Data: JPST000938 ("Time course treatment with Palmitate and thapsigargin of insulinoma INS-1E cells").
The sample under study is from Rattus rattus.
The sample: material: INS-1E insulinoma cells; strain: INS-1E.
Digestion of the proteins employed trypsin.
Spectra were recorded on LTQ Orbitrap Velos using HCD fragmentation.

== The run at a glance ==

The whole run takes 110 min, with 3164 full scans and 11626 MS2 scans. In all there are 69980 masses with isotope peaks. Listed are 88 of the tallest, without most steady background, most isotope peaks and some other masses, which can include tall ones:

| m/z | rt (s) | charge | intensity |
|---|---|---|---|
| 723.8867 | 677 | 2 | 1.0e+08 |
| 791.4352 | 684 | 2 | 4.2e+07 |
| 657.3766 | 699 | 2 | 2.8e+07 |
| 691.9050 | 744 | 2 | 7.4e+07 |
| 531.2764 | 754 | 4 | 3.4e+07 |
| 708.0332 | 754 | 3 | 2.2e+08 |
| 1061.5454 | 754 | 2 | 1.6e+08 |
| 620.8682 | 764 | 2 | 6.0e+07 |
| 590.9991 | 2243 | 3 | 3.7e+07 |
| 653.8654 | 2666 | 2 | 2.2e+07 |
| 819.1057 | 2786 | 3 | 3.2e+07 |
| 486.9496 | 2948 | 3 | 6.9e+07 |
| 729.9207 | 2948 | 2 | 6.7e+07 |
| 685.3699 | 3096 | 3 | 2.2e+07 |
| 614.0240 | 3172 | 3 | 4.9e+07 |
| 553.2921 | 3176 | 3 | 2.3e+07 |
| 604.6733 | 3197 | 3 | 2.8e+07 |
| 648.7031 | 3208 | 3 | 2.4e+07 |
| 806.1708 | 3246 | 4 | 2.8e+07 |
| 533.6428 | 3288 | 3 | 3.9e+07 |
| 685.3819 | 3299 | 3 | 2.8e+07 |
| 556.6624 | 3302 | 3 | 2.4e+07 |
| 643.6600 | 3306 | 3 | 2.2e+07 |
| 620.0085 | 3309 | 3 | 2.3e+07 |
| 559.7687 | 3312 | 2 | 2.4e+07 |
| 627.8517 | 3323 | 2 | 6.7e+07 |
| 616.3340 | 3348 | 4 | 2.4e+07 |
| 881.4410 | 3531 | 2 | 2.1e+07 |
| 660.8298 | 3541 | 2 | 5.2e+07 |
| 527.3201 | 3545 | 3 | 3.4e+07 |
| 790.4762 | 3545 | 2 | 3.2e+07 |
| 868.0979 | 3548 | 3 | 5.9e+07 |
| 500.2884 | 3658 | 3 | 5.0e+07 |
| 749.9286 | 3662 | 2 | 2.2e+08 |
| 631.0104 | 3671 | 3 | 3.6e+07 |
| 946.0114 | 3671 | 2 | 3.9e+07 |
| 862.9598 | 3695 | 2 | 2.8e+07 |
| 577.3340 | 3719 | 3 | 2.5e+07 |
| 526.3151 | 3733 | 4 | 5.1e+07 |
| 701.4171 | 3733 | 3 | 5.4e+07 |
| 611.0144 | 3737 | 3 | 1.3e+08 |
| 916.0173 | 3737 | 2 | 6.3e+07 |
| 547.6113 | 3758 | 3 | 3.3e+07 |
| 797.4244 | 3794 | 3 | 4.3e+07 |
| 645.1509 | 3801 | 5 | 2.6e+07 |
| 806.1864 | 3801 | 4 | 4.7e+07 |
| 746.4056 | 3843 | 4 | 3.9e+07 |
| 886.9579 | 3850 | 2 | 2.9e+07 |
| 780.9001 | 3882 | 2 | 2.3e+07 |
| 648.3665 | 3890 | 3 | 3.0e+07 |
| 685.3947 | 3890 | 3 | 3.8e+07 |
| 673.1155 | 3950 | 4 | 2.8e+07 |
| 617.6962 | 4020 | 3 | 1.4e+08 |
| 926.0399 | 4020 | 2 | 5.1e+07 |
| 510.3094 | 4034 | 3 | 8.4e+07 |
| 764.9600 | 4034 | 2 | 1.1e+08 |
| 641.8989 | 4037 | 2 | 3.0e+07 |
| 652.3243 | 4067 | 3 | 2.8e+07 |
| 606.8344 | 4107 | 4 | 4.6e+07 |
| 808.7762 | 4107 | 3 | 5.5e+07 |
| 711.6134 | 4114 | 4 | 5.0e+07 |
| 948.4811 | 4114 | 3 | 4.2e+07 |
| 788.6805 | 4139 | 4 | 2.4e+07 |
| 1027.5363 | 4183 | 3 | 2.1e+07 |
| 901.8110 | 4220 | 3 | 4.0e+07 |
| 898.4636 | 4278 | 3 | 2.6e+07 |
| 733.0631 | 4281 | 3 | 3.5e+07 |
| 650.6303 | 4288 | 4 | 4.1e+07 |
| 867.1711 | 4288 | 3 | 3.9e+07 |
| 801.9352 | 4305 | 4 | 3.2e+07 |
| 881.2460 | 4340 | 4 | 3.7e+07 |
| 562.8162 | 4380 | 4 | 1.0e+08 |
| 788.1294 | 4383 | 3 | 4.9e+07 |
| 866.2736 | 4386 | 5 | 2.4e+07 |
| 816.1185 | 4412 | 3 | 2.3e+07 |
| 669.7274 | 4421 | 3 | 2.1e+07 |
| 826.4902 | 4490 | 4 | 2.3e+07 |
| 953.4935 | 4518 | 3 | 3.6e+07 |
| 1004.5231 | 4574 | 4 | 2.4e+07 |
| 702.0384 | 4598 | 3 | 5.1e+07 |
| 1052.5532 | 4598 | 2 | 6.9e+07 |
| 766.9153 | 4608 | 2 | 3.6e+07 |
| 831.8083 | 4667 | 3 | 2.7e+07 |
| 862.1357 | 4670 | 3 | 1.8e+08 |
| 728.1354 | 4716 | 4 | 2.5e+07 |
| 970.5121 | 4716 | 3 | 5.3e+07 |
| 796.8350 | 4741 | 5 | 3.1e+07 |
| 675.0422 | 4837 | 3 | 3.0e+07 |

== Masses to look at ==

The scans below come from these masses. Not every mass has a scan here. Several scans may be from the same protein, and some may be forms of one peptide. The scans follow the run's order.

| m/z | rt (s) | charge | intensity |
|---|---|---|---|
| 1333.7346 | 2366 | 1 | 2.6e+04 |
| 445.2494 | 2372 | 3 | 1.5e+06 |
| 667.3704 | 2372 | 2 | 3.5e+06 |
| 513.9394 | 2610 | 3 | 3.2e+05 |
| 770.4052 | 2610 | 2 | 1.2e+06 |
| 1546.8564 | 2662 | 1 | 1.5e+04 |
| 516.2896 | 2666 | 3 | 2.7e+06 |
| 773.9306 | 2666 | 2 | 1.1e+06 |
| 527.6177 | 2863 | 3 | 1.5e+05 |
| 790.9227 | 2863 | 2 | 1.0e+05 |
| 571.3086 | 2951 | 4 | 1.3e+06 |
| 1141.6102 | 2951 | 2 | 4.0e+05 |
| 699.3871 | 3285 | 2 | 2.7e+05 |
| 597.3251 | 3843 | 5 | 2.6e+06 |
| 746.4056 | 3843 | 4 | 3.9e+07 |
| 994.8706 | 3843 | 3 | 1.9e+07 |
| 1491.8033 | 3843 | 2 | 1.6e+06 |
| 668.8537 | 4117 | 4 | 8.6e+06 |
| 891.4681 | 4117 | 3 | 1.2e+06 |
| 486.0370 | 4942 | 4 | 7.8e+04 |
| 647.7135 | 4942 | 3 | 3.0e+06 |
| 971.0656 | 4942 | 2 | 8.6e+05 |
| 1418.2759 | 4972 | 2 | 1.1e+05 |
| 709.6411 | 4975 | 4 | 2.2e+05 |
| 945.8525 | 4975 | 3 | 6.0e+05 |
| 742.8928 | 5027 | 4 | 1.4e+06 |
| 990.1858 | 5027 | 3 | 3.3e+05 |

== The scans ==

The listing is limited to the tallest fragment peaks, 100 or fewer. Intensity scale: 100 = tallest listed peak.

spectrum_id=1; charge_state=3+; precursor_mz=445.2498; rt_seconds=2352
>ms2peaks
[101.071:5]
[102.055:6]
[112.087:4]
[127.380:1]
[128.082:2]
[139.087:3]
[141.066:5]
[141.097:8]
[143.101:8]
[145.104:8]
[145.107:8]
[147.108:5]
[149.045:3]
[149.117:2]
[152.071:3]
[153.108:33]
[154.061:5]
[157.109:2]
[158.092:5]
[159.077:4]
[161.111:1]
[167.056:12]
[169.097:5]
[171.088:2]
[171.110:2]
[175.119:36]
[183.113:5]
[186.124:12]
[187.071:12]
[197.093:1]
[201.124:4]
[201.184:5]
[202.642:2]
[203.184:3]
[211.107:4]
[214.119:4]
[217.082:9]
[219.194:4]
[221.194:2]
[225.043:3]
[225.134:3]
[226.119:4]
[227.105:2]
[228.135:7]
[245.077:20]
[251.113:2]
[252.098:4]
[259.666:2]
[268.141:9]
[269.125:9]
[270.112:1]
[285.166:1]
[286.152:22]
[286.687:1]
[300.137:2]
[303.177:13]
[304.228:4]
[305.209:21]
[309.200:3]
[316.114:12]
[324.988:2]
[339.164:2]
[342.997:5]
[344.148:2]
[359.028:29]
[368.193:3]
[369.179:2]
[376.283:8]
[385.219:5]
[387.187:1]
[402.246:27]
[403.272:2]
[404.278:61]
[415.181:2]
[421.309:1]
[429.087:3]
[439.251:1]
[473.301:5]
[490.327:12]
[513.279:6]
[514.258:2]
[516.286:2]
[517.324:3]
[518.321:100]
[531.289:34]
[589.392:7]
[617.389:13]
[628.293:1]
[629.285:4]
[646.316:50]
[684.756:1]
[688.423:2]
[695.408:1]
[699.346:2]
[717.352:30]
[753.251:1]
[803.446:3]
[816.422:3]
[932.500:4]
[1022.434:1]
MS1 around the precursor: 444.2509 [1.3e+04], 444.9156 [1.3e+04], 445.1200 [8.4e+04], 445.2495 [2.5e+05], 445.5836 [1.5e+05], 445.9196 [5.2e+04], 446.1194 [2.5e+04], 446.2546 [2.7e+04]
Labelled peaks:
175.12 → y1
303.18 → y2
402.25 → y3
531.29 → y4
646.32 → y5
717.35 → y6
816.42 → y7
404.28 → b1
518.32 → b2
617.39 → b3
688.42 → b4
932.50 → b6
157.11 → y1-H2O
158.09 → y1-NH3
285.17 → y2-H2O
286.15 → y2-NH3
385.22 → y3-NH3
513.28 → y4-H2O
514.26 → y4-NH3
629.29 → y5-NH3
699.35 → y6-H2O
376.28 → a1
490.33 → a2
589.39 → a3
439.25 → prec-H2O+++
159.08 → AD-CO internal
171.11 → VA internal
186.12 → NV-CO internal
187.07 → AD internal
214.12 → NV internal
217.08 → DE-CO internal
228.14 → VQ internal
245.08 → DE internal
316.11 → ADE internal
344.15 → DEV internal
415.18 → VADE internal
101.07 → Imm-Q
102.06 → Imm-E
112.09 → Imm-R-NH3
305.21 → whole tag
Leading candidate: [iTRAQ8plex]-VNVADEVQR
Posterior probability: 0.99

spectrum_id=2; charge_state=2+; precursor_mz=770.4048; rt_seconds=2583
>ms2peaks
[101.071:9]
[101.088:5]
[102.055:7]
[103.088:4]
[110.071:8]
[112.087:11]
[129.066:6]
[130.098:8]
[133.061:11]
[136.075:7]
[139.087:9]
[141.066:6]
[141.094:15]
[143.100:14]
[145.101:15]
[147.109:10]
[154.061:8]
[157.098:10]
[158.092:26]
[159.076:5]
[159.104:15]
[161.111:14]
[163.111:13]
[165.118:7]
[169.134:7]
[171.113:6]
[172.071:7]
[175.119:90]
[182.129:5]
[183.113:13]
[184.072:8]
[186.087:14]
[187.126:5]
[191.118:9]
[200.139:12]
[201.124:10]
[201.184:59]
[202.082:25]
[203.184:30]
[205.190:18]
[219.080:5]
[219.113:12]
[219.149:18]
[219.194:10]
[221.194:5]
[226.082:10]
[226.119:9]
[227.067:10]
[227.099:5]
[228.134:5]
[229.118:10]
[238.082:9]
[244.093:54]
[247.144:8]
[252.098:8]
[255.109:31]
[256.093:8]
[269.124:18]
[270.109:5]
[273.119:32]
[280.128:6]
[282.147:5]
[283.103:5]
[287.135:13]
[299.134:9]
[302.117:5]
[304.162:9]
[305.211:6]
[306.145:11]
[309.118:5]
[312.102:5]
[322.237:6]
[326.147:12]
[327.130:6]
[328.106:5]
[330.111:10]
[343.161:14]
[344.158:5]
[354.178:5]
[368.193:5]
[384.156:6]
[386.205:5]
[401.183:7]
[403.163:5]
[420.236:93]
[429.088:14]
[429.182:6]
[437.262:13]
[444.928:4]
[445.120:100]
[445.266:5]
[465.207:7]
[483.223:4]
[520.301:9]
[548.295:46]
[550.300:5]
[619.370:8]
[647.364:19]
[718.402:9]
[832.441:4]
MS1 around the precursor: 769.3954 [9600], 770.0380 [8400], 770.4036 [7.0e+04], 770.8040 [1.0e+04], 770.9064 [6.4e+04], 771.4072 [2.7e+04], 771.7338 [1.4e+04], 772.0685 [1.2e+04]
Labelled peaks:
175.12 → y1
304.16 → y2
550.30 → y4
420.24 → b1
548.30 → b2
647.36 → b3
718.40 → b4
832.44 → b5
158.09 → y1-NH3
287.14 → y2-NH3
386.21 → y3-NH3
520.30 → a2
619.37 → a3
255.11 → ANS-H2O internal
273.12 → ANS internal
306.15 → SAF internal
344.16 → ANSA internal
101.07 → Imm-Q
102.06 → Imm-E
112.09 → Imm-R-NH3
305.21 → whole tag
Leading candidate: [iTRAQ8plex]-DQVANSAFVER
Posterior probability: 0.99

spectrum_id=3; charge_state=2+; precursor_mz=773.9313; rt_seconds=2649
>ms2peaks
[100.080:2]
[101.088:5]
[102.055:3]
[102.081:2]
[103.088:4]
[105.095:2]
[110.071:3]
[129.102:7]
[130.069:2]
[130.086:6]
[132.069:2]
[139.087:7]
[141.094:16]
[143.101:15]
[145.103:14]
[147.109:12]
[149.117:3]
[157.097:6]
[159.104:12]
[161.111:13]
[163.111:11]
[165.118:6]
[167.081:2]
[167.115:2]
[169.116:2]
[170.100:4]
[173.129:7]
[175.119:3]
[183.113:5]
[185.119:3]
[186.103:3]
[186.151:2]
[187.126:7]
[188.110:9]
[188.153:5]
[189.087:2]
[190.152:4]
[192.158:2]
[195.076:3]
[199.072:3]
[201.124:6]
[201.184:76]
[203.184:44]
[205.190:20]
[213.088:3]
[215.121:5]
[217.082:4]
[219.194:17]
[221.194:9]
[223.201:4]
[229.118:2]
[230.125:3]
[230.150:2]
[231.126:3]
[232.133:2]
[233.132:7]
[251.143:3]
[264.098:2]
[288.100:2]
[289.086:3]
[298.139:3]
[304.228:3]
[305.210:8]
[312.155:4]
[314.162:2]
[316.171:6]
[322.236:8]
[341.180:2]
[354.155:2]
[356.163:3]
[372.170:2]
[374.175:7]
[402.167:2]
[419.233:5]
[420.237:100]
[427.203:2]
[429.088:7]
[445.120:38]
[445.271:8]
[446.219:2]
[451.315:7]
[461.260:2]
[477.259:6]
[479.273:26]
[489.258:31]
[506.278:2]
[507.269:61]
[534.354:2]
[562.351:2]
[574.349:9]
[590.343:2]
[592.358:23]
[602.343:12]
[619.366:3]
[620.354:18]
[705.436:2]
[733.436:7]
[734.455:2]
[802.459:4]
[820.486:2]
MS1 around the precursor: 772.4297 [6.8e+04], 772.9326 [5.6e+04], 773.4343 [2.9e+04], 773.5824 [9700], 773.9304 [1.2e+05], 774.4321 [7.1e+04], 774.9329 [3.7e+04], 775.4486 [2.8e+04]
Labelled peaks:
451.32 → y1
420.24 → b1
507.27 → b2
620.35 → b3
733.44 → b4
534.35 → y2-CH4SO
489.26 → b2-H2O
602.34 → b3-H2O
802.46 → b5-H2O
479.27 → a2
592.36 → a3
705.44 → a4
102.06 → Imm-E
305.21 → whole tag
Leading candidate: [iTRAQ8plex]-DSILSEM[Oxidation]K[iTRAQ8plex]
Posterior probability: 0.99

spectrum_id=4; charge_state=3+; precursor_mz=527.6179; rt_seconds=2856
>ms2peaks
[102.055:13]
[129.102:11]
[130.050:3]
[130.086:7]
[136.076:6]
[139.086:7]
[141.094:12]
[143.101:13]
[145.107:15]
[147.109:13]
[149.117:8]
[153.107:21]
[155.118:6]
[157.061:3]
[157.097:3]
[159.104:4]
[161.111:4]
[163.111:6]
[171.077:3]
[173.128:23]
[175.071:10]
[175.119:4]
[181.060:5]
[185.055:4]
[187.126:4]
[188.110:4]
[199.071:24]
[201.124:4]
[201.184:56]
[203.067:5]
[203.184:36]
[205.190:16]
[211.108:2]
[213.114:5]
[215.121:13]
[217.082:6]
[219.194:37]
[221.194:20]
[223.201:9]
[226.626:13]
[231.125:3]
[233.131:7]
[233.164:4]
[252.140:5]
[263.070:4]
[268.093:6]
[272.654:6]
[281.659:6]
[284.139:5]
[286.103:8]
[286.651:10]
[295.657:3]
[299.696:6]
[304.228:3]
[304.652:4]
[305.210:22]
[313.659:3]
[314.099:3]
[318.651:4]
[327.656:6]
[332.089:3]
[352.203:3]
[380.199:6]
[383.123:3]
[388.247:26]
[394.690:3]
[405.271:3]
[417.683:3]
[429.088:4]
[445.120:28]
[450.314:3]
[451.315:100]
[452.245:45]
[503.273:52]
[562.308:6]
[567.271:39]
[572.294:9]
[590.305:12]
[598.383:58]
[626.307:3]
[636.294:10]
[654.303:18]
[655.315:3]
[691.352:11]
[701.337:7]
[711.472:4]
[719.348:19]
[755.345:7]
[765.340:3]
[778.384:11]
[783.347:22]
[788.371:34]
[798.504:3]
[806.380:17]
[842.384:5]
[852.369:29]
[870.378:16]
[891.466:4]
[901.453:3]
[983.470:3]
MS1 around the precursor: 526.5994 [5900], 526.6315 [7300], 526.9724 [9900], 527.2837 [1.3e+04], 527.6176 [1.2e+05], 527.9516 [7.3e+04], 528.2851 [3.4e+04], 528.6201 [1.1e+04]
Labelled peaks:
451.32 → y1
598.38 → y2
299.70 → y2++
711.47 → y3
798.50 → y4
452.25 → b1
567.27 → b2
654.30 → b3
783.35 → b4
870.38 → b5
983.47 → b6
503.27 → b2-CH4SO
590.31 → b3-CH4SO
636.29 → b3-H2O
719.35 → b4-CH4SO
765.34 → b4-H2O
806.38 → b5-CH4SO
852.37 → b5-H2O
626.31 → a3
755.35 → a4
842.38 → a5
102.06 → Imm-E
305.21 → whole tag
655.32 → b3 iso1
Leading candidate: [iTRAQ8plex]-M[Oxidation]DSESLFK[iTRAQ8plex]
Posterior probability: 0.99

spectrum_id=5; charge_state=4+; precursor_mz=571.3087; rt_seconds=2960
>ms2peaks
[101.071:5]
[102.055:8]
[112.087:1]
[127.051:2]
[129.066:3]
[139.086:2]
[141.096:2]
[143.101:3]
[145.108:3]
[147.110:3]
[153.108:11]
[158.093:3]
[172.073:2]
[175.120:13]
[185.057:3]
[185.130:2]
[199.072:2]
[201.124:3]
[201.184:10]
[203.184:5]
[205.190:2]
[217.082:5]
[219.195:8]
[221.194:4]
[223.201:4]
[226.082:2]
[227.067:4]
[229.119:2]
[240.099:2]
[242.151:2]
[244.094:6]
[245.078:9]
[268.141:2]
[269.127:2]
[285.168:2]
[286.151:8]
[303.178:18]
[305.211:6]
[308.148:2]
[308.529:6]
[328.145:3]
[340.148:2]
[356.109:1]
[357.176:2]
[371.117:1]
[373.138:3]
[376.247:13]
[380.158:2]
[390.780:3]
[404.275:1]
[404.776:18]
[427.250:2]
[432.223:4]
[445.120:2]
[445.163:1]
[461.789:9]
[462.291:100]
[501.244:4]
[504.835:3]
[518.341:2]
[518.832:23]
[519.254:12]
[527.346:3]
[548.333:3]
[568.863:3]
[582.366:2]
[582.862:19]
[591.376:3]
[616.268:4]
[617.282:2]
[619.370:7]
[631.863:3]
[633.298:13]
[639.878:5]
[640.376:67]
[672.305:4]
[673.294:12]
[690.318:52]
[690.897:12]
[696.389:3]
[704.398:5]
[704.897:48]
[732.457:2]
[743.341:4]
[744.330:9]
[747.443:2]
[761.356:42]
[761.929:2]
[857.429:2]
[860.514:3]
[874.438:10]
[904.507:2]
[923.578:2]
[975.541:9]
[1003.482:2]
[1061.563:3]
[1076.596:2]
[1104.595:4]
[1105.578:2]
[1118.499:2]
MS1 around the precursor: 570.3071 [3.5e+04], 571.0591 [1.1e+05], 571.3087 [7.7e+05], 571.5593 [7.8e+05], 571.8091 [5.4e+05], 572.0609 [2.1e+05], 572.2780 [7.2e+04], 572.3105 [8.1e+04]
Labelled peaks:
175.12 → y1
303.18 → y2
432.22 → y3
519.25 → y4
633.30 → y5
690.32 → y6
761.36 → y7
874.44 → y8
1003.48 → y9
1118.50 → y10
376.25 → b1
404.78 → b2++
923.58 → b3
462.29 → b3++
518.83 → b4++
582.86 → b5++
640.38 → b6++
704.90 → b7++
158.09 → y1-NH3
285.17 → y2-H2O
286.15 → y2-NH3
501.24 → y4-H2O
616.27 → y5-NH3
308.15 → y5-H2O++
672.31 → y6-H2O
673.29 → y6-NH3
743.34 → y7-H2O
744.33 → y7-NH3
631.86 → b6-NH3++
696.39 → b7-NH3++
129.07 → AG internal
172.07 → GN internal
185.13 → LA internal
199.07 → SE-H2O internal
201.12 → DL-CO internal
217.08 → SE internal
227.07 → DE-H2O internal
229.12 → DL internal
242.15 → LQ internal
244.09 → QD internal
245.08 → DE internal
357.18 → DLQ internal
373.14 → QDE internal
548.33 → K[iTRAQ8plex]D internal
101.07 → Imm-Q
102.06 → Imm-E
112.09 → Imm-R-NH3
305.21 → whole tag
617.28 → y5-NH3 iso1
Leading candidate: [iTRAQ8plex]-AK[iTRAQ8plex]DLQDELAGNSEQR
Posterior probability: 0.99

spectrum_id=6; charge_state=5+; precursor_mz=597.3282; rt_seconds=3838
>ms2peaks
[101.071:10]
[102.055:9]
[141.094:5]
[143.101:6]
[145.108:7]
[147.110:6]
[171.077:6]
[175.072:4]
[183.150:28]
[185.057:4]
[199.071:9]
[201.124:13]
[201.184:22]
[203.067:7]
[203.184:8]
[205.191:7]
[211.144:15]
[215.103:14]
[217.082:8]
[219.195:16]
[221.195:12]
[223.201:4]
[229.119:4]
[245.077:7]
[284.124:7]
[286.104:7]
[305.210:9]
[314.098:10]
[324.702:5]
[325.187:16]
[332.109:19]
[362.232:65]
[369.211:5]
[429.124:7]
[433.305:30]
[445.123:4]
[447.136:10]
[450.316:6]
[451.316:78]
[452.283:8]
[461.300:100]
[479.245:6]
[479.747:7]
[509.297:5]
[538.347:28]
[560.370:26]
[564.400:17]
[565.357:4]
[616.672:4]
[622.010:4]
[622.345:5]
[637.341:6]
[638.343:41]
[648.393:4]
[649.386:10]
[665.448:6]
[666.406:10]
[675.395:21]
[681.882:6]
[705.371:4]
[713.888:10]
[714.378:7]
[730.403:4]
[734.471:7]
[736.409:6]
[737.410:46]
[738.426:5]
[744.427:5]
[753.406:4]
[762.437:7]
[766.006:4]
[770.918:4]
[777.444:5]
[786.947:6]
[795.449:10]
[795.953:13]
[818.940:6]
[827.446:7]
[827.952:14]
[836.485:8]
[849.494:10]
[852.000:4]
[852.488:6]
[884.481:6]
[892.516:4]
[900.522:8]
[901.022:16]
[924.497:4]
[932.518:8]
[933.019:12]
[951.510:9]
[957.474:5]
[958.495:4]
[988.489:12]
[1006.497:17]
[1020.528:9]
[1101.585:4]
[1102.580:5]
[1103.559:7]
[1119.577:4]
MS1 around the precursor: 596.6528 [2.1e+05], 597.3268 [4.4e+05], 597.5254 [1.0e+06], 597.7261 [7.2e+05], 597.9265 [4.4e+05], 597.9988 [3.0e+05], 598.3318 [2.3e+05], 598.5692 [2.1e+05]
Labelled peaks:
451.32 → y1
538.35 → y2
666.41 → y3
713.89 → y9++
827.45 → y11++
932.52 → y13++
622.01 → y13+++
362.23 → b1
461.30 → b2
560.37 → b3
675.40 → b4
762.44 → b5
1006.50 → b7
1119.58 → b8
648.39 → y3-H2O
649.39 → y3-NH3
324.70 → y3-H2O++
777.44 → y4-NH3
681.88 → y9-CH4SO++
705.37 → y9-NH3++
795.45 → y11-CH4SO++
818.94 → y11-NH3++
900.52 → y13-CH4SO++
1102.58 → y16-NH3++
988.49 → b7-H2O
433.31 → a2
175.07 → DS-CO internal
183.15 → LP-CO internal
185.06 → DS-H2O internal
199.07 → SE-H2O internal
201.12 → IS internal
203.07 → DS internal
211.14 → LP internal
215.10 → VD internal
217.08 → SE internal
229.12 → DL internal
245.08 → ED internal
314.10 → DSE-H2O internal
325.19 → PLN internal
332.11 → DSE internal
447.14 → DSED internal
101.07 → Imm-Q
102.06 → Imm-E
305.21 → whole tag
622.35 → y13+++ iso1
714.38 → y9++ iso1
795.95 → y11-CH4SO++ iso1
901.02 → y13-CH4SO++ iso1
933.02 → y13++ iso1
Leading candidate: [iTRAQ8plex]-GVVDSEDLPLNISREM[Oxidation]LQQSK[iTRAQ8plex]
Posterior probability: 0.99

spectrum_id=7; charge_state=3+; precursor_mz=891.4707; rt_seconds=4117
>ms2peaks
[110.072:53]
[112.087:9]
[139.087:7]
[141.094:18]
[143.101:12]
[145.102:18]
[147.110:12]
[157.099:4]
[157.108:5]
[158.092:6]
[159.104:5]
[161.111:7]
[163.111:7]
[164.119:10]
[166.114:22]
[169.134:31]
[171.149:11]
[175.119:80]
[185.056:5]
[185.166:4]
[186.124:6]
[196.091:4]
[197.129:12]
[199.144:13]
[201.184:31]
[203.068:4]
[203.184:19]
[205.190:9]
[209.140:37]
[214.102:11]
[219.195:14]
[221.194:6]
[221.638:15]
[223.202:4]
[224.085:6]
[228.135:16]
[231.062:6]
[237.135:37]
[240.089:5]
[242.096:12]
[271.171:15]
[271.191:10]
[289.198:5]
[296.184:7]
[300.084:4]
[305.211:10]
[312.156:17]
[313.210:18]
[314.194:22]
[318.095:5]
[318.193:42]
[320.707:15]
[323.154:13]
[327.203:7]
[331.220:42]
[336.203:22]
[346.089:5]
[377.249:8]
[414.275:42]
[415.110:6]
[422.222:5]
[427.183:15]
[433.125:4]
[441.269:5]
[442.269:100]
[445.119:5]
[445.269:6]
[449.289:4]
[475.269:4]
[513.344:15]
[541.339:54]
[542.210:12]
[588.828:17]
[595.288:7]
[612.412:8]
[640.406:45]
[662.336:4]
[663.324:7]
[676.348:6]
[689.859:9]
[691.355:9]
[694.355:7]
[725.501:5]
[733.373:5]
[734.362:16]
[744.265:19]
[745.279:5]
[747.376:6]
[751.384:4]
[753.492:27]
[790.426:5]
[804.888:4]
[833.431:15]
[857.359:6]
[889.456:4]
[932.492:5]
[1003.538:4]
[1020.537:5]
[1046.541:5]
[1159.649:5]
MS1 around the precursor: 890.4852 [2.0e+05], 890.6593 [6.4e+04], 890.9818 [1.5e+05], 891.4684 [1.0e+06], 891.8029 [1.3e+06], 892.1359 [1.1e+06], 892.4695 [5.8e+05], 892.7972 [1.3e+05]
Labelled peaks:
175.12 → y1
331.22 → y2
166.11 → y2++
751.38 → y6
475.27 → y8++
588.83 → y10++
689.86 → y12++
747.38 → y13++
804.89 → y14++
442.27 → b1
221.64 → b1++
541.34 → b2
271.17 → b2++
640.41 → b3
320.71 → b3++
753.49 → b4
377.25 → b4++
691.36 → b10++
157.11 → y1-H2O
158.09 → y1-NH3
313.21 → y2-H2O
314.19 → y2-NH3
662.34 → y5-H2O
663.32 → y5-NH3
733.37 → y6-H2O
734.36 → y6-NH3
833.43 → y7-NH3
932.49 → y8-NH3
1046.54 → y9-NH3
414.28 → a1
513.34 → a2
612.41 → a3
725.50 → a4
169.13 → PV-CO internal
171.15 → VV-CO internal
185.06 → DS-H2O internal
197.13 → PV internal
199.14 → VV internal
203.07 → DS internal
228.14 → LN internal
231.06 → DD internal
300.08 → DDS-H2O internal
312.16 → PVD internal
318.10 → DDS internal
327.20 → LNV internal
346.09 → DDD internal
427.18 → PVDD internal
433.13 → DDDS internal
542.21 → PVDDD internal
110.07 → Imm-H
112.09 → Imm-R-NH3
305.21 → whole tag
Leading candidate: [iTRAQ8plex]-HVVLPVDDDSDLNVVASFDRR
Posterior probability: 0.99

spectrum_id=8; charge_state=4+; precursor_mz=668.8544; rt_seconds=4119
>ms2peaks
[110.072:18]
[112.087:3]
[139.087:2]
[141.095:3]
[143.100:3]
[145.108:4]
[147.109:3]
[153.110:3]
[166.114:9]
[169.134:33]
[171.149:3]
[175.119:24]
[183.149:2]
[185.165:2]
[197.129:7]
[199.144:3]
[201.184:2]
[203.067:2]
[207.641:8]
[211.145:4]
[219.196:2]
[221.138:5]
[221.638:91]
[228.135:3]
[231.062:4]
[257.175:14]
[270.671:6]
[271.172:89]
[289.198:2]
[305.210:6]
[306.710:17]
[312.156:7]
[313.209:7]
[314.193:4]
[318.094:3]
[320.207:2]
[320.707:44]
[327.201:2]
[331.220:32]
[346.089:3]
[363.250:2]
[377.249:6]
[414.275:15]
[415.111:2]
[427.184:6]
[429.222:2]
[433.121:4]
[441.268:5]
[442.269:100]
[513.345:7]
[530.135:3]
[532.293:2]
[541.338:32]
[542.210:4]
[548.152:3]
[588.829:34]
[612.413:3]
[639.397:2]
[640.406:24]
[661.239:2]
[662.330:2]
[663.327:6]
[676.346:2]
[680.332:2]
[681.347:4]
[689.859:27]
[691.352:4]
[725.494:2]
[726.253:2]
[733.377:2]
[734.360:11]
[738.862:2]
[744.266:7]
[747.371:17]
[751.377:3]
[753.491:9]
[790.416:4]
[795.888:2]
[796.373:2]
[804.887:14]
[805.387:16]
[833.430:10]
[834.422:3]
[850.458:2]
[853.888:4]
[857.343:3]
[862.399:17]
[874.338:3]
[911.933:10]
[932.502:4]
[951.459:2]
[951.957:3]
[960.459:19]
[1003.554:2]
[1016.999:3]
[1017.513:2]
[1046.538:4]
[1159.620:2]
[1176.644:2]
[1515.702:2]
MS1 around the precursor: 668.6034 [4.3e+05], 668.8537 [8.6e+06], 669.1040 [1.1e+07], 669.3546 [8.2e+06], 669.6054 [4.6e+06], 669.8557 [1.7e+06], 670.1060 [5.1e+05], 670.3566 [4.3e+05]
Same neutral mass as scan 7, in a different charge state and at about the same time. The peaks in common include that scan's y1, y2, y2++, y6, y10++, y12++, y13++ and y14++.
Labelled peaks:
175.12 → y1
331.22 → y2
166.11 → y2++
751.38 → y6
850.46 → y7
532.29 → y9++
1176.64 → y10
588.83 → y10++
689.86 → y12++
747.37 → y13++
804.89 → y14++
862.40 → y15++
911.93 → y16++
960.46 → y17++
1017.00 → y18++
442.27 → b1
221.64 → b1++
541.34 → b2
271.17 → b2++
640.41 → b3
320.71 → b3++
753.49 → b4
377.25 → b4++
691.35 → b10++
833.43 → b20+++
313.21 → y2-H2O
314.19 → y2-NH3
429.22 → y3-NH3
662.33 → y5-H2O
663.33 → y5-NH3
733.38 → y6-H2O
734.36 → y6-NH3
932.50 → y8-NH3
1046.54 → y9-NH3
1159.62 → y10-NH3
681.35 → y12-NH3++
738.86 → y13-NH3++
795.89 → y14-H2O++
796.37 → y14-NH3++
853.89 → y15-NH3++
951.46 → y17-H2O++
951.96 → y17-NH3++
414.28 → a1
513.35 → a2
612.41 → a3
725.49 → a4
169.13 → PV-CO internal
171.15 → VV-CO internal
183.15 → LP-CO internal
197.13 → PV internal
199.14 → VV internal
203.07 → DS internal
211.15 → LP internal
228.14 → LN internal
231.06 → DD internal
312.16 → PVD internal
318.09 → DDS internal
327.20 → LNV internal
346.09 → DDD internal
427.18 → PVDD internal
433.12 → DDDS internal
542.21 → PVDDD internal
110.07 → Imm-H
112.09 → Imm-R-NH3
305.21 → whole tag
805.39 → y14++ iso1
1017.51 → y18++ iso1
Leading candidate: [iTRAQ8plex]-HVVLPVDDDSDLNVVASFDRR
Posterior probability: 0.99

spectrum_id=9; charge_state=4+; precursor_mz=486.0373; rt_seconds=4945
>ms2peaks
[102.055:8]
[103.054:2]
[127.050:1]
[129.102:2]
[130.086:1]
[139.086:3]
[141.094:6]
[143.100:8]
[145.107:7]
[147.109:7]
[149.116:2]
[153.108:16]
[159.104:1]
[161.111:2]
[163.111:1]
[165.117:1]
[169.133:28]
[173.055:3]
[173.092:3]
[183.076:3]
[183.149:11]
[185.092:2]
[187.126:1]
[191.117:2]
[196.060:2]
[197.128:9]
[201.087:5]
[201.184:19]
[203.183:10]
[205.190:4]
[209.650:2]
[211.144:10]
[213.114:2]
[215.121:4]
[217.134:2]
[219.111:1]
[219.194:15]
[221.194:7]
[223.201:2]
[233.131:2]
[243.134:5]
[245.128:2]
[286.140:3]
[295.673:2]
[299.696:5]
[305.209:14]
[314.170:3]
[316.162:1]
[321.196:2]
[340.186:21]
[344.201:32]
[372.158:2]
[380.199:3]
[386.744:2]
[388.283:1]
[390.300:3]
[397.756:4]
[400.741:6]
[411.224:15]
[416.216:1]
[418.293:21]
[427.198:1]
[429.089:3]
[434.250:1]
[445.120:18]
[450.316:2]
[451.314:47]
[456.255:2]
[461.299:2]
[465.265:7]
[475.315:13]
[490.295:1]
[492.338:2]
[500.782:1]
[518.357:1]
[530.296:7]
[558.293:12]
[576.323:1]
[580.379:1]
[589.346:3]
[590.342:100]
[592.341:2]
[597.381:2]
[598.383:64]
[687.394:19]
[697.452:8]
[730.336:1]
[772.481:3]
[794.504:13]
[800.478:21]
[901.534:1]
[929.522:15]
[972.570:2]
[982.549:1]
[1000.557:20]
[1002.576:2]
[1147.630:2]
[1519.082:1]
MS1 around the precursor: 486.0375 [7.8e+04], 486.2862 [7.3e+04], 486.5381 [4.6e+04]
Labelled peaks:
451.31 → y1
598.38 → y2
299.70 → y2++
697.45 → y3
794.50 → y4
397.76 → y4++
418.29 → b1
475.32 → b2
590.34 → b3
687.39 → b4
800.48 → b5
929.52 → b6
1000.56 → b7
1147.63 → b8
580.38 → y2-H2O
982.55 → b7-H2O
390.30 → a1
772.48 → a5
901.53 → a6
972.57 → a7
169.13 → PV-CO internal
173.06 → GD internal
173.09 → EA-CO internal
183.08 → EA-H2O internal
183.15 → PL-CO internal
191.12 → AF-CO internal
197.13 → PV internal
201.09 → EA internal
211.14 → PL internal
217.13 → FP-CO internal
219.11 → AF internal
243.13 → LE internal
245.13 → FP internal
314.17 → LEA internal
316.16 → AFP internal
340.19 → PLE internal
344.20 → FPV internal
411.22 → PLEA internal
558.29 → PLEAF internal
102.06 → Imm-E
305.21 → whole tag
Leading candidate: [iTRAQ8plex]-LGDPLEAFPVFK[iTRAQ8plex]
Posterior probability: 0.99

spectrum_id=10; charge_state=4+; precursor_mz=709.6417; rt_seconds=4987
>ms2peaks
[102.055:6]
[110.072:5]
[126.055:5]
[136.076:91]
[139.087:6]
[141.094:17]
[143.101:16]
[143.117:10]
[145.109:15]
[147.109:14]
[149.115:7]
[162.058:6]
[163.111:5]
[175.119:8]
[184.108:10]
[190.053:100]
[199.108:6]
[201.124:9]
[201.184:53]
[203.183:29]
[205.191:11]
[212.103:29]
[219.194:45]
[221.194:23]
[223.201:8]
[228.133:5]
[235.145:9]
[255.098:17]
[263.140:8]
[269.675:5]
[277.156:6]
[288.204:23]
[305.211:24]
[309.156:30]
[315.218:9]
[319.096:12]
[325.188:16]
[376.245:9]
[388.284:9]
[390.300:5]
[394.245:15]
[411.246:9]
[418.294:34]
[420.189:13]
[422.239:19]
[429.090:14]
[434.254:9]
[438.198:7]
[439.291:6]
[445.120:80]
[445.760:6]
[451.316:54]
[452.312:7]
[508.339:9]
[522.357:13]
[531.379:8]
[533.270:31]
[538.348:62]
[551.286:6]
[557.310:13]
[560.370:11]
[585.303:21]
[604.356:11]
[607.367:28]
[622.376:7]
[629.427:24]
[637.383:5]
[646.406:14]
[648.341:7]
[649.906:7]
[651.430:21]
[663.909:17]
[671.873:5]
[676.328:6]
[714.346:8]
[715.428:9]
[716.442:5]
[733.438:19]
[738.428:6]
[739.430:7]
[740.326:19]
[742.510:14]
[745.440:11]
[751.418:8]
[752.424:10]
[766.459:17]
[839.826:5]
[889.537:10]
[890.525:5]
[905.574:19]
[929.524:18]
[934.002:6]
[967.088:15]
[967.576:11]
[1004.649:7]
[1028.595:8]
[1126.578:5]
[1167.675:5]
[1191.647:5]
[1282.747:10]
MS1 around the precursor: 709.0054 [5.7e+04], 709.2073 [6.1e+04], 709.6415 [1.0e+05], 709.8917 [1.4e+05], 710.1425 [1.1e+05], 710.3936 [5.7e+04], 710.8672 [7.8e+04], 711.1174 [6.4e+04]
Labelled peaks:
451.32 → y1
538.35 → y2
269.68 → y2++
651.43 → y3
766.46 → y4
929.52 → y5
1028.60 → y6
1191.65 → y7
967.09 → y11++
839.83 → y16+++
190.05 → b1
319.10 → b2
740.33 → b6
255.10 → b2-CH4SO
676.33 → b6-CH4SO
162.06 → a1
309.16 → PPN internal
325.19 → PNL internal
422.24 → PPNL internal
438.20 → EPPN internal
585.30 → PPNLY internal
629.43 → PVK[iTRAQ8plex] internal
742.51 → PVK[iTRAQ8plex]L internal
905.57 → PVK[iTRAQ8plex]LY internal
1004.65 → PVK[iTRAQ8plex]LYV internal
102.06 → Imm-E
136.08 → Imm-Y
305.21 → whole tag
452.31 → y1 iso1
967.58 → y11++ iso1
Leading candidate: [Acetyl]-M[Oxidation]EPPNLYPVK[iTRAQ8plex]LYVYDLSK[iTRAQ8plex]
Posterior probability: 0.99

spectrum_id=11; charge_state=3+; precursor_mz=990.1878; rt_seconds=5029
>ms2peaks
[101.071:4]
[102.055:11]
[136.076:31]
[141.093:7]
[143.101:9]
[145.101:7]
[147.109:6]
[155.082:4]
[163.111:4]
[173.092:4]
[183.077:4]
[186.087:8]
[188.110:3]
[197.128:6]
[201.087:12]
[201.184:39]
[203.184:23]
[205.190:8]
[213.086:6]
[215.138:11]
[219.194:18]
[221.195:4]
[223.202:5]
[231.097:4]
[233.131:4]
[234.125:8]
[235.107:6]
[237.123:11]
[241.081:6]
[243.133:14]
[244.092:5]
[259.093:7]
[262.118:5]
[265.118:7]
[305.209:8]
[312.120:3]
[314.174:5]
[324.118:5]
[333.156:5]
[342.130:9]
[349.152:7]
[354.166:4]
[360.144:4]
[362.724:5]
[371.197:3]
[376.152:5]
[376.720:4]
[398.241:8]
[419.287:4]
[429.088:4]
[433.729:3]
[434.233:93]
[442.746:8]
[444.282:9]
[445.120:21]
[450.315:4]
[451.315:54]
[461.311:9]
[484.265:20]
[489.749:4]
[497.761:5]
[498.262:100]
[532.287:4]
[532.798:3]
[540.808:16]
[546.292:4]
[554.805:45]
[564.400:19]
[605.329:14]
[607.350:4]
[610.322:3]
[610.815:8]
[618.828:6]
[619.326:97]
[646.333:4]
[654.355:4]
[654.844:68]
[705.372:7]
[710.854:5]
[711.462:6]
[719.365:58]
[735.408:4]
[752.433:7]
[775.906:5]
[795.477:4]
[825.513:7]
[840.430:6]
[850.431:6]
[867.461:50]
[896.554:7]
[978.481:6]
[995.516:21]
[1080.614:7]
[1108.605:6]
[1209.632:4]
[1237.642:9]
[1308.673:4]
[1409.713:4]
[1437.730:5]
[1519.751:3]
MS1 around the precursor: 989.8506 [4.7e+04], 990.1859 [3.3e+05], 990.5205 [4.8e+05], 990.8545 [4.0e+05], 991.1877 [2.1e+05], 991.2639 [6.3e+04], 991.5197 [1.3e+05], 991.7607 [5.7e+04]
Labelled peaks:
451.32 → y1
564.40 → y2
711.46 → y3
825.51 → y4
896.55 → y5
461.31 → b1
752.43 → b3
376.72 → b3++
867.46 → b4
434.23 → b4++
995.52 → b5
498.26 → b5++
1108.61 → b6
554.81 → b6++
1237.64 → b7
619.33 → b7++
1308.67 → b8
654.84 → b8++
1437.73 → b9
719.37 → b9++
775.91 → b10++
840.43 → b11++
607.35 → b2-NH3
735.41 → b3-NH3
850.43 → b4-NH3
978.48 → b5-NH3
489.75 → b5-NH3++
546.29 → b6-NH3++
610.32 → b7-H2O++
610.82 → b7-NH3++
646.33 → b8-NH3++
710.85 → b9-NH3++
1080.61 → a6
1409.71 → a9
173.09 → EA-CO internal
183.08 → EA-H2O internal
186.09 → AN internal
201.09 → EA internal
213.09 → ET-H2O internal
215.14 → LE-CO internal
231.10 → ET internal
234.13 → NF-CO internal
235.11 → YA internal
237.12 → TY-CO internal
241.08 → EE-H2O internal
243.13 → LE internal
244.09 → QD internal
259.09 → EE internal
262.12 → NF internal
265.12 → TY internal
314.17 → LEA internal
333.16 → ANF internal
342.13 → EET-H2O internal
349.15 → YAN internal
360.14 → EET internal
371.20 → QLE internal
101.07 → Imm-Q
102.06 → Imm-E
136.08 → Imm-Y
305.21 → whole tag
Leading candidate: [iTRAQ8plex]-RYQDQLEAEIEETYANFIK[iTRAQ8plex]
Posterior probability: 0.99

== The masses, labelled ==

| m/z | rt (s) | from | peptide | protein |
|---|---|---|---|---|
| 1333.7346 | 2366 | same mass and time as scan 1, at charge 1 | [iTRAQ8plex]-VNVADEVQR | Add2 |
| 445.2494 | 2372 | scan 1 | [iTRAQ8plex]-VNVADEVQR | Add2 |
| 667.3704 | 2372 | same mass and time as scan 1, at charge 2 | [iTRAQ8plex]-VNVADEVQR | Add2 |
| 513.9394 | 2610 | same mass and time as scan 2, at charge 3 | [iTRAQ8plex]-DQVANSAFVER | Hsp90aa1 |
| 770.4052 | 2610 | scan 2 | [iTRAQ8plex]-DQVANSAFVER | Hsp90aa1 |
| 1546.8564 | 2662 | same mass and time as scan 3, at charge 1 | [iTRAQ8plex]-DSILSEM[Oxidation]K[iTRAQ8plex] | a variant or close relative of Smc3 |
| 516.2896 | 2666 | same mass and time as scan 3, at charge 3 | [iTRAQ8plex]-DSILSEM[Oxidation]K[iTRAQ8plex] | a variant or close relative of Smc3 |
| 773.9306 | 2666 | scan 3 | [iTRAQ8plex]-DSILSEM[Oxidation]K[iTRAQ8plex] | a variant or close relative of Smc3 |
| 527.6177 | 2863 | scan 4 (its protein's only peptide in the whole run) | [iTRAQ8plex]-M[Oxidation]DSESLFK[iTRAQ8plex] | Gmppa (rests on one peptide) |
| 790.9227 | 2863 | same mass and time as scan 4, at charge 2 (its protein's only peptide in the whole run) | [iTRAQ8plex]-M[Oxidation]DSESLFK[iTRAQ8plex] | Gmppa (rests on one peptide) |
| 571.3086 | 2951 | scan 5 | [iTRAQ8plex]-AK[iTRAQ8plex]DLQDELAGNSEQR | Smc3 |
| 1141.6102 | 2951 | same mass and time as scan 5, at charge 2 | [iTRAQ8plex]-AK[iTRAQ8plex]DLQDELAGNSEQR | Smc3 |
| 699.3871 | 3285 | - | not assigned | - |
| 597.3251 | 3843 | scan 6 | [iTRAQ8plex]-GVVDSEDLPLNISREM[Oxidation]LQQSK[iTRAQ8plex] | Hsp90aa1 (or a close relative) |
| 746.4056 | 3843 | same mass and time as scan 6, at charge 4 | [iTRAQ8plex]-GVVDSEDLPLNISREM[Oxidation]LQQSK[iTRAQ8plex] | Hsp90aa1 (or a close relative) |
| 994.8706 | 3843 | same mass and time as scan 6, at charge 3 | [iTRAQ8plex]-GVVDSEDLPLNISREM[Oxidation]LQQSK[iTRAQ8plex] | Hsp90aa1 (or a close relative) |
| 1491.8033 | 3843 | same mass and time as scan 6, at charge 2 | [iTRAQ8plex]-GVVDSEDLPLNISREM[Oxidation]LQQSK[iTRAQ8plex] | Hsp90aa1 (or a close relative) |
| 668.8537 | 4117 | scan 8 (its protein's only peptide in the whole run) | [iTRAQ8plex]-HVVLPVDDDSDLNVVASFDRR | Rbbp5 (rests on one peptide) |
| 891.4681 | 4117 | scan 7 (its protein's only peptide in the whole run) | [iTRAQ8plex]-HVVLPVDDDSDLNVVASFDRR | Rbbp5 (rests on one peptide) |
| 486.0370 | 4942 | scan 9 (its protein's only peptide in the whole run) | [iTRAQ8plex]-LGDPLEAFPVFK[iTRAQ8plex] | Naa40 (rests on one peptide) |
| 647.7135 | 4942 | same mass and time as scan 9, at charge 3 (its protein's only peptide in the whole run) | [iTRAQ8plex]-LGDPLEAFPVFK[iTRAQ8plex] | Naa40 (rests on one peptide) |
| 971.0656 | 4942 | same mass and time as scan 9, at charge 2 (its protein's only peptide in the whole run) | [iTRAQ8plex]-LGDPLEAFPVFK[iTRAQ8plex] | Naa40 (rests on one peptide) |
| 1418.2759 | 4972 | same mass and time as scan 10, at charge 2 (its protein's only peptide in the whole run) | [Acetyl]-M[Oxidation]EPPNLYPVK[iTRAQ8plex]LYVYDLSK[iTRAQ8plex] | Desi1 (rests on one peptide) |
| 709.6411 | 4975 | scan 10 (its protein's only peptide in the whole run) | [Acetyl]-M[Oxidation]EPPNLYPVK[iTRAQ8plex]LYVYDLSK[iTRAQ8plex] | Desi1 (rests on one peptide) |
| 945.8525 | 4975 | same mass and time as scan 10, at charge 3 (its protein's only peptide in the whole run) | [Acetyl]-M[Oxidation]EPPNLYPVK[iTRAQ8plex]LYVYDLSK[iTRAQ8plex] | Desi1 (rests on one peptide) |
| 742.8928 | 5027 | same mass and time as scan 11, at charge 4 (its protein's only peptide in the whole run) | [iTRAQ8plex]-RYQDQLEAEIEETYANFIK[iTRAQ8plex] | Atl2 (rests on one peptide) |
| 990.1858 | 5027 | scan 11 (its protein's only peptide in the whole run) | [iTRAQ8plex]-RYQDQLEAEIEETYANFIK[iTRAQ8plex] | Atl2 (rests on one peptide) |

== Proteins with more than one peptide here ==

- Scans 2 and 6: 2 peptides of Heat shock protein HSP 90-alpha (Hsp90aa1, P82995, Rattus norvegicus). These scans cover residues 388-408 and 501-511 of its 733 residues. 1 of the peptides could also come from a close relative.
- Scans 3 and 5: 2 peptides of Structural maintenance of chromosomes protein 3 (Smc3, P97690, Rattus norvegicus) or of its close relatives.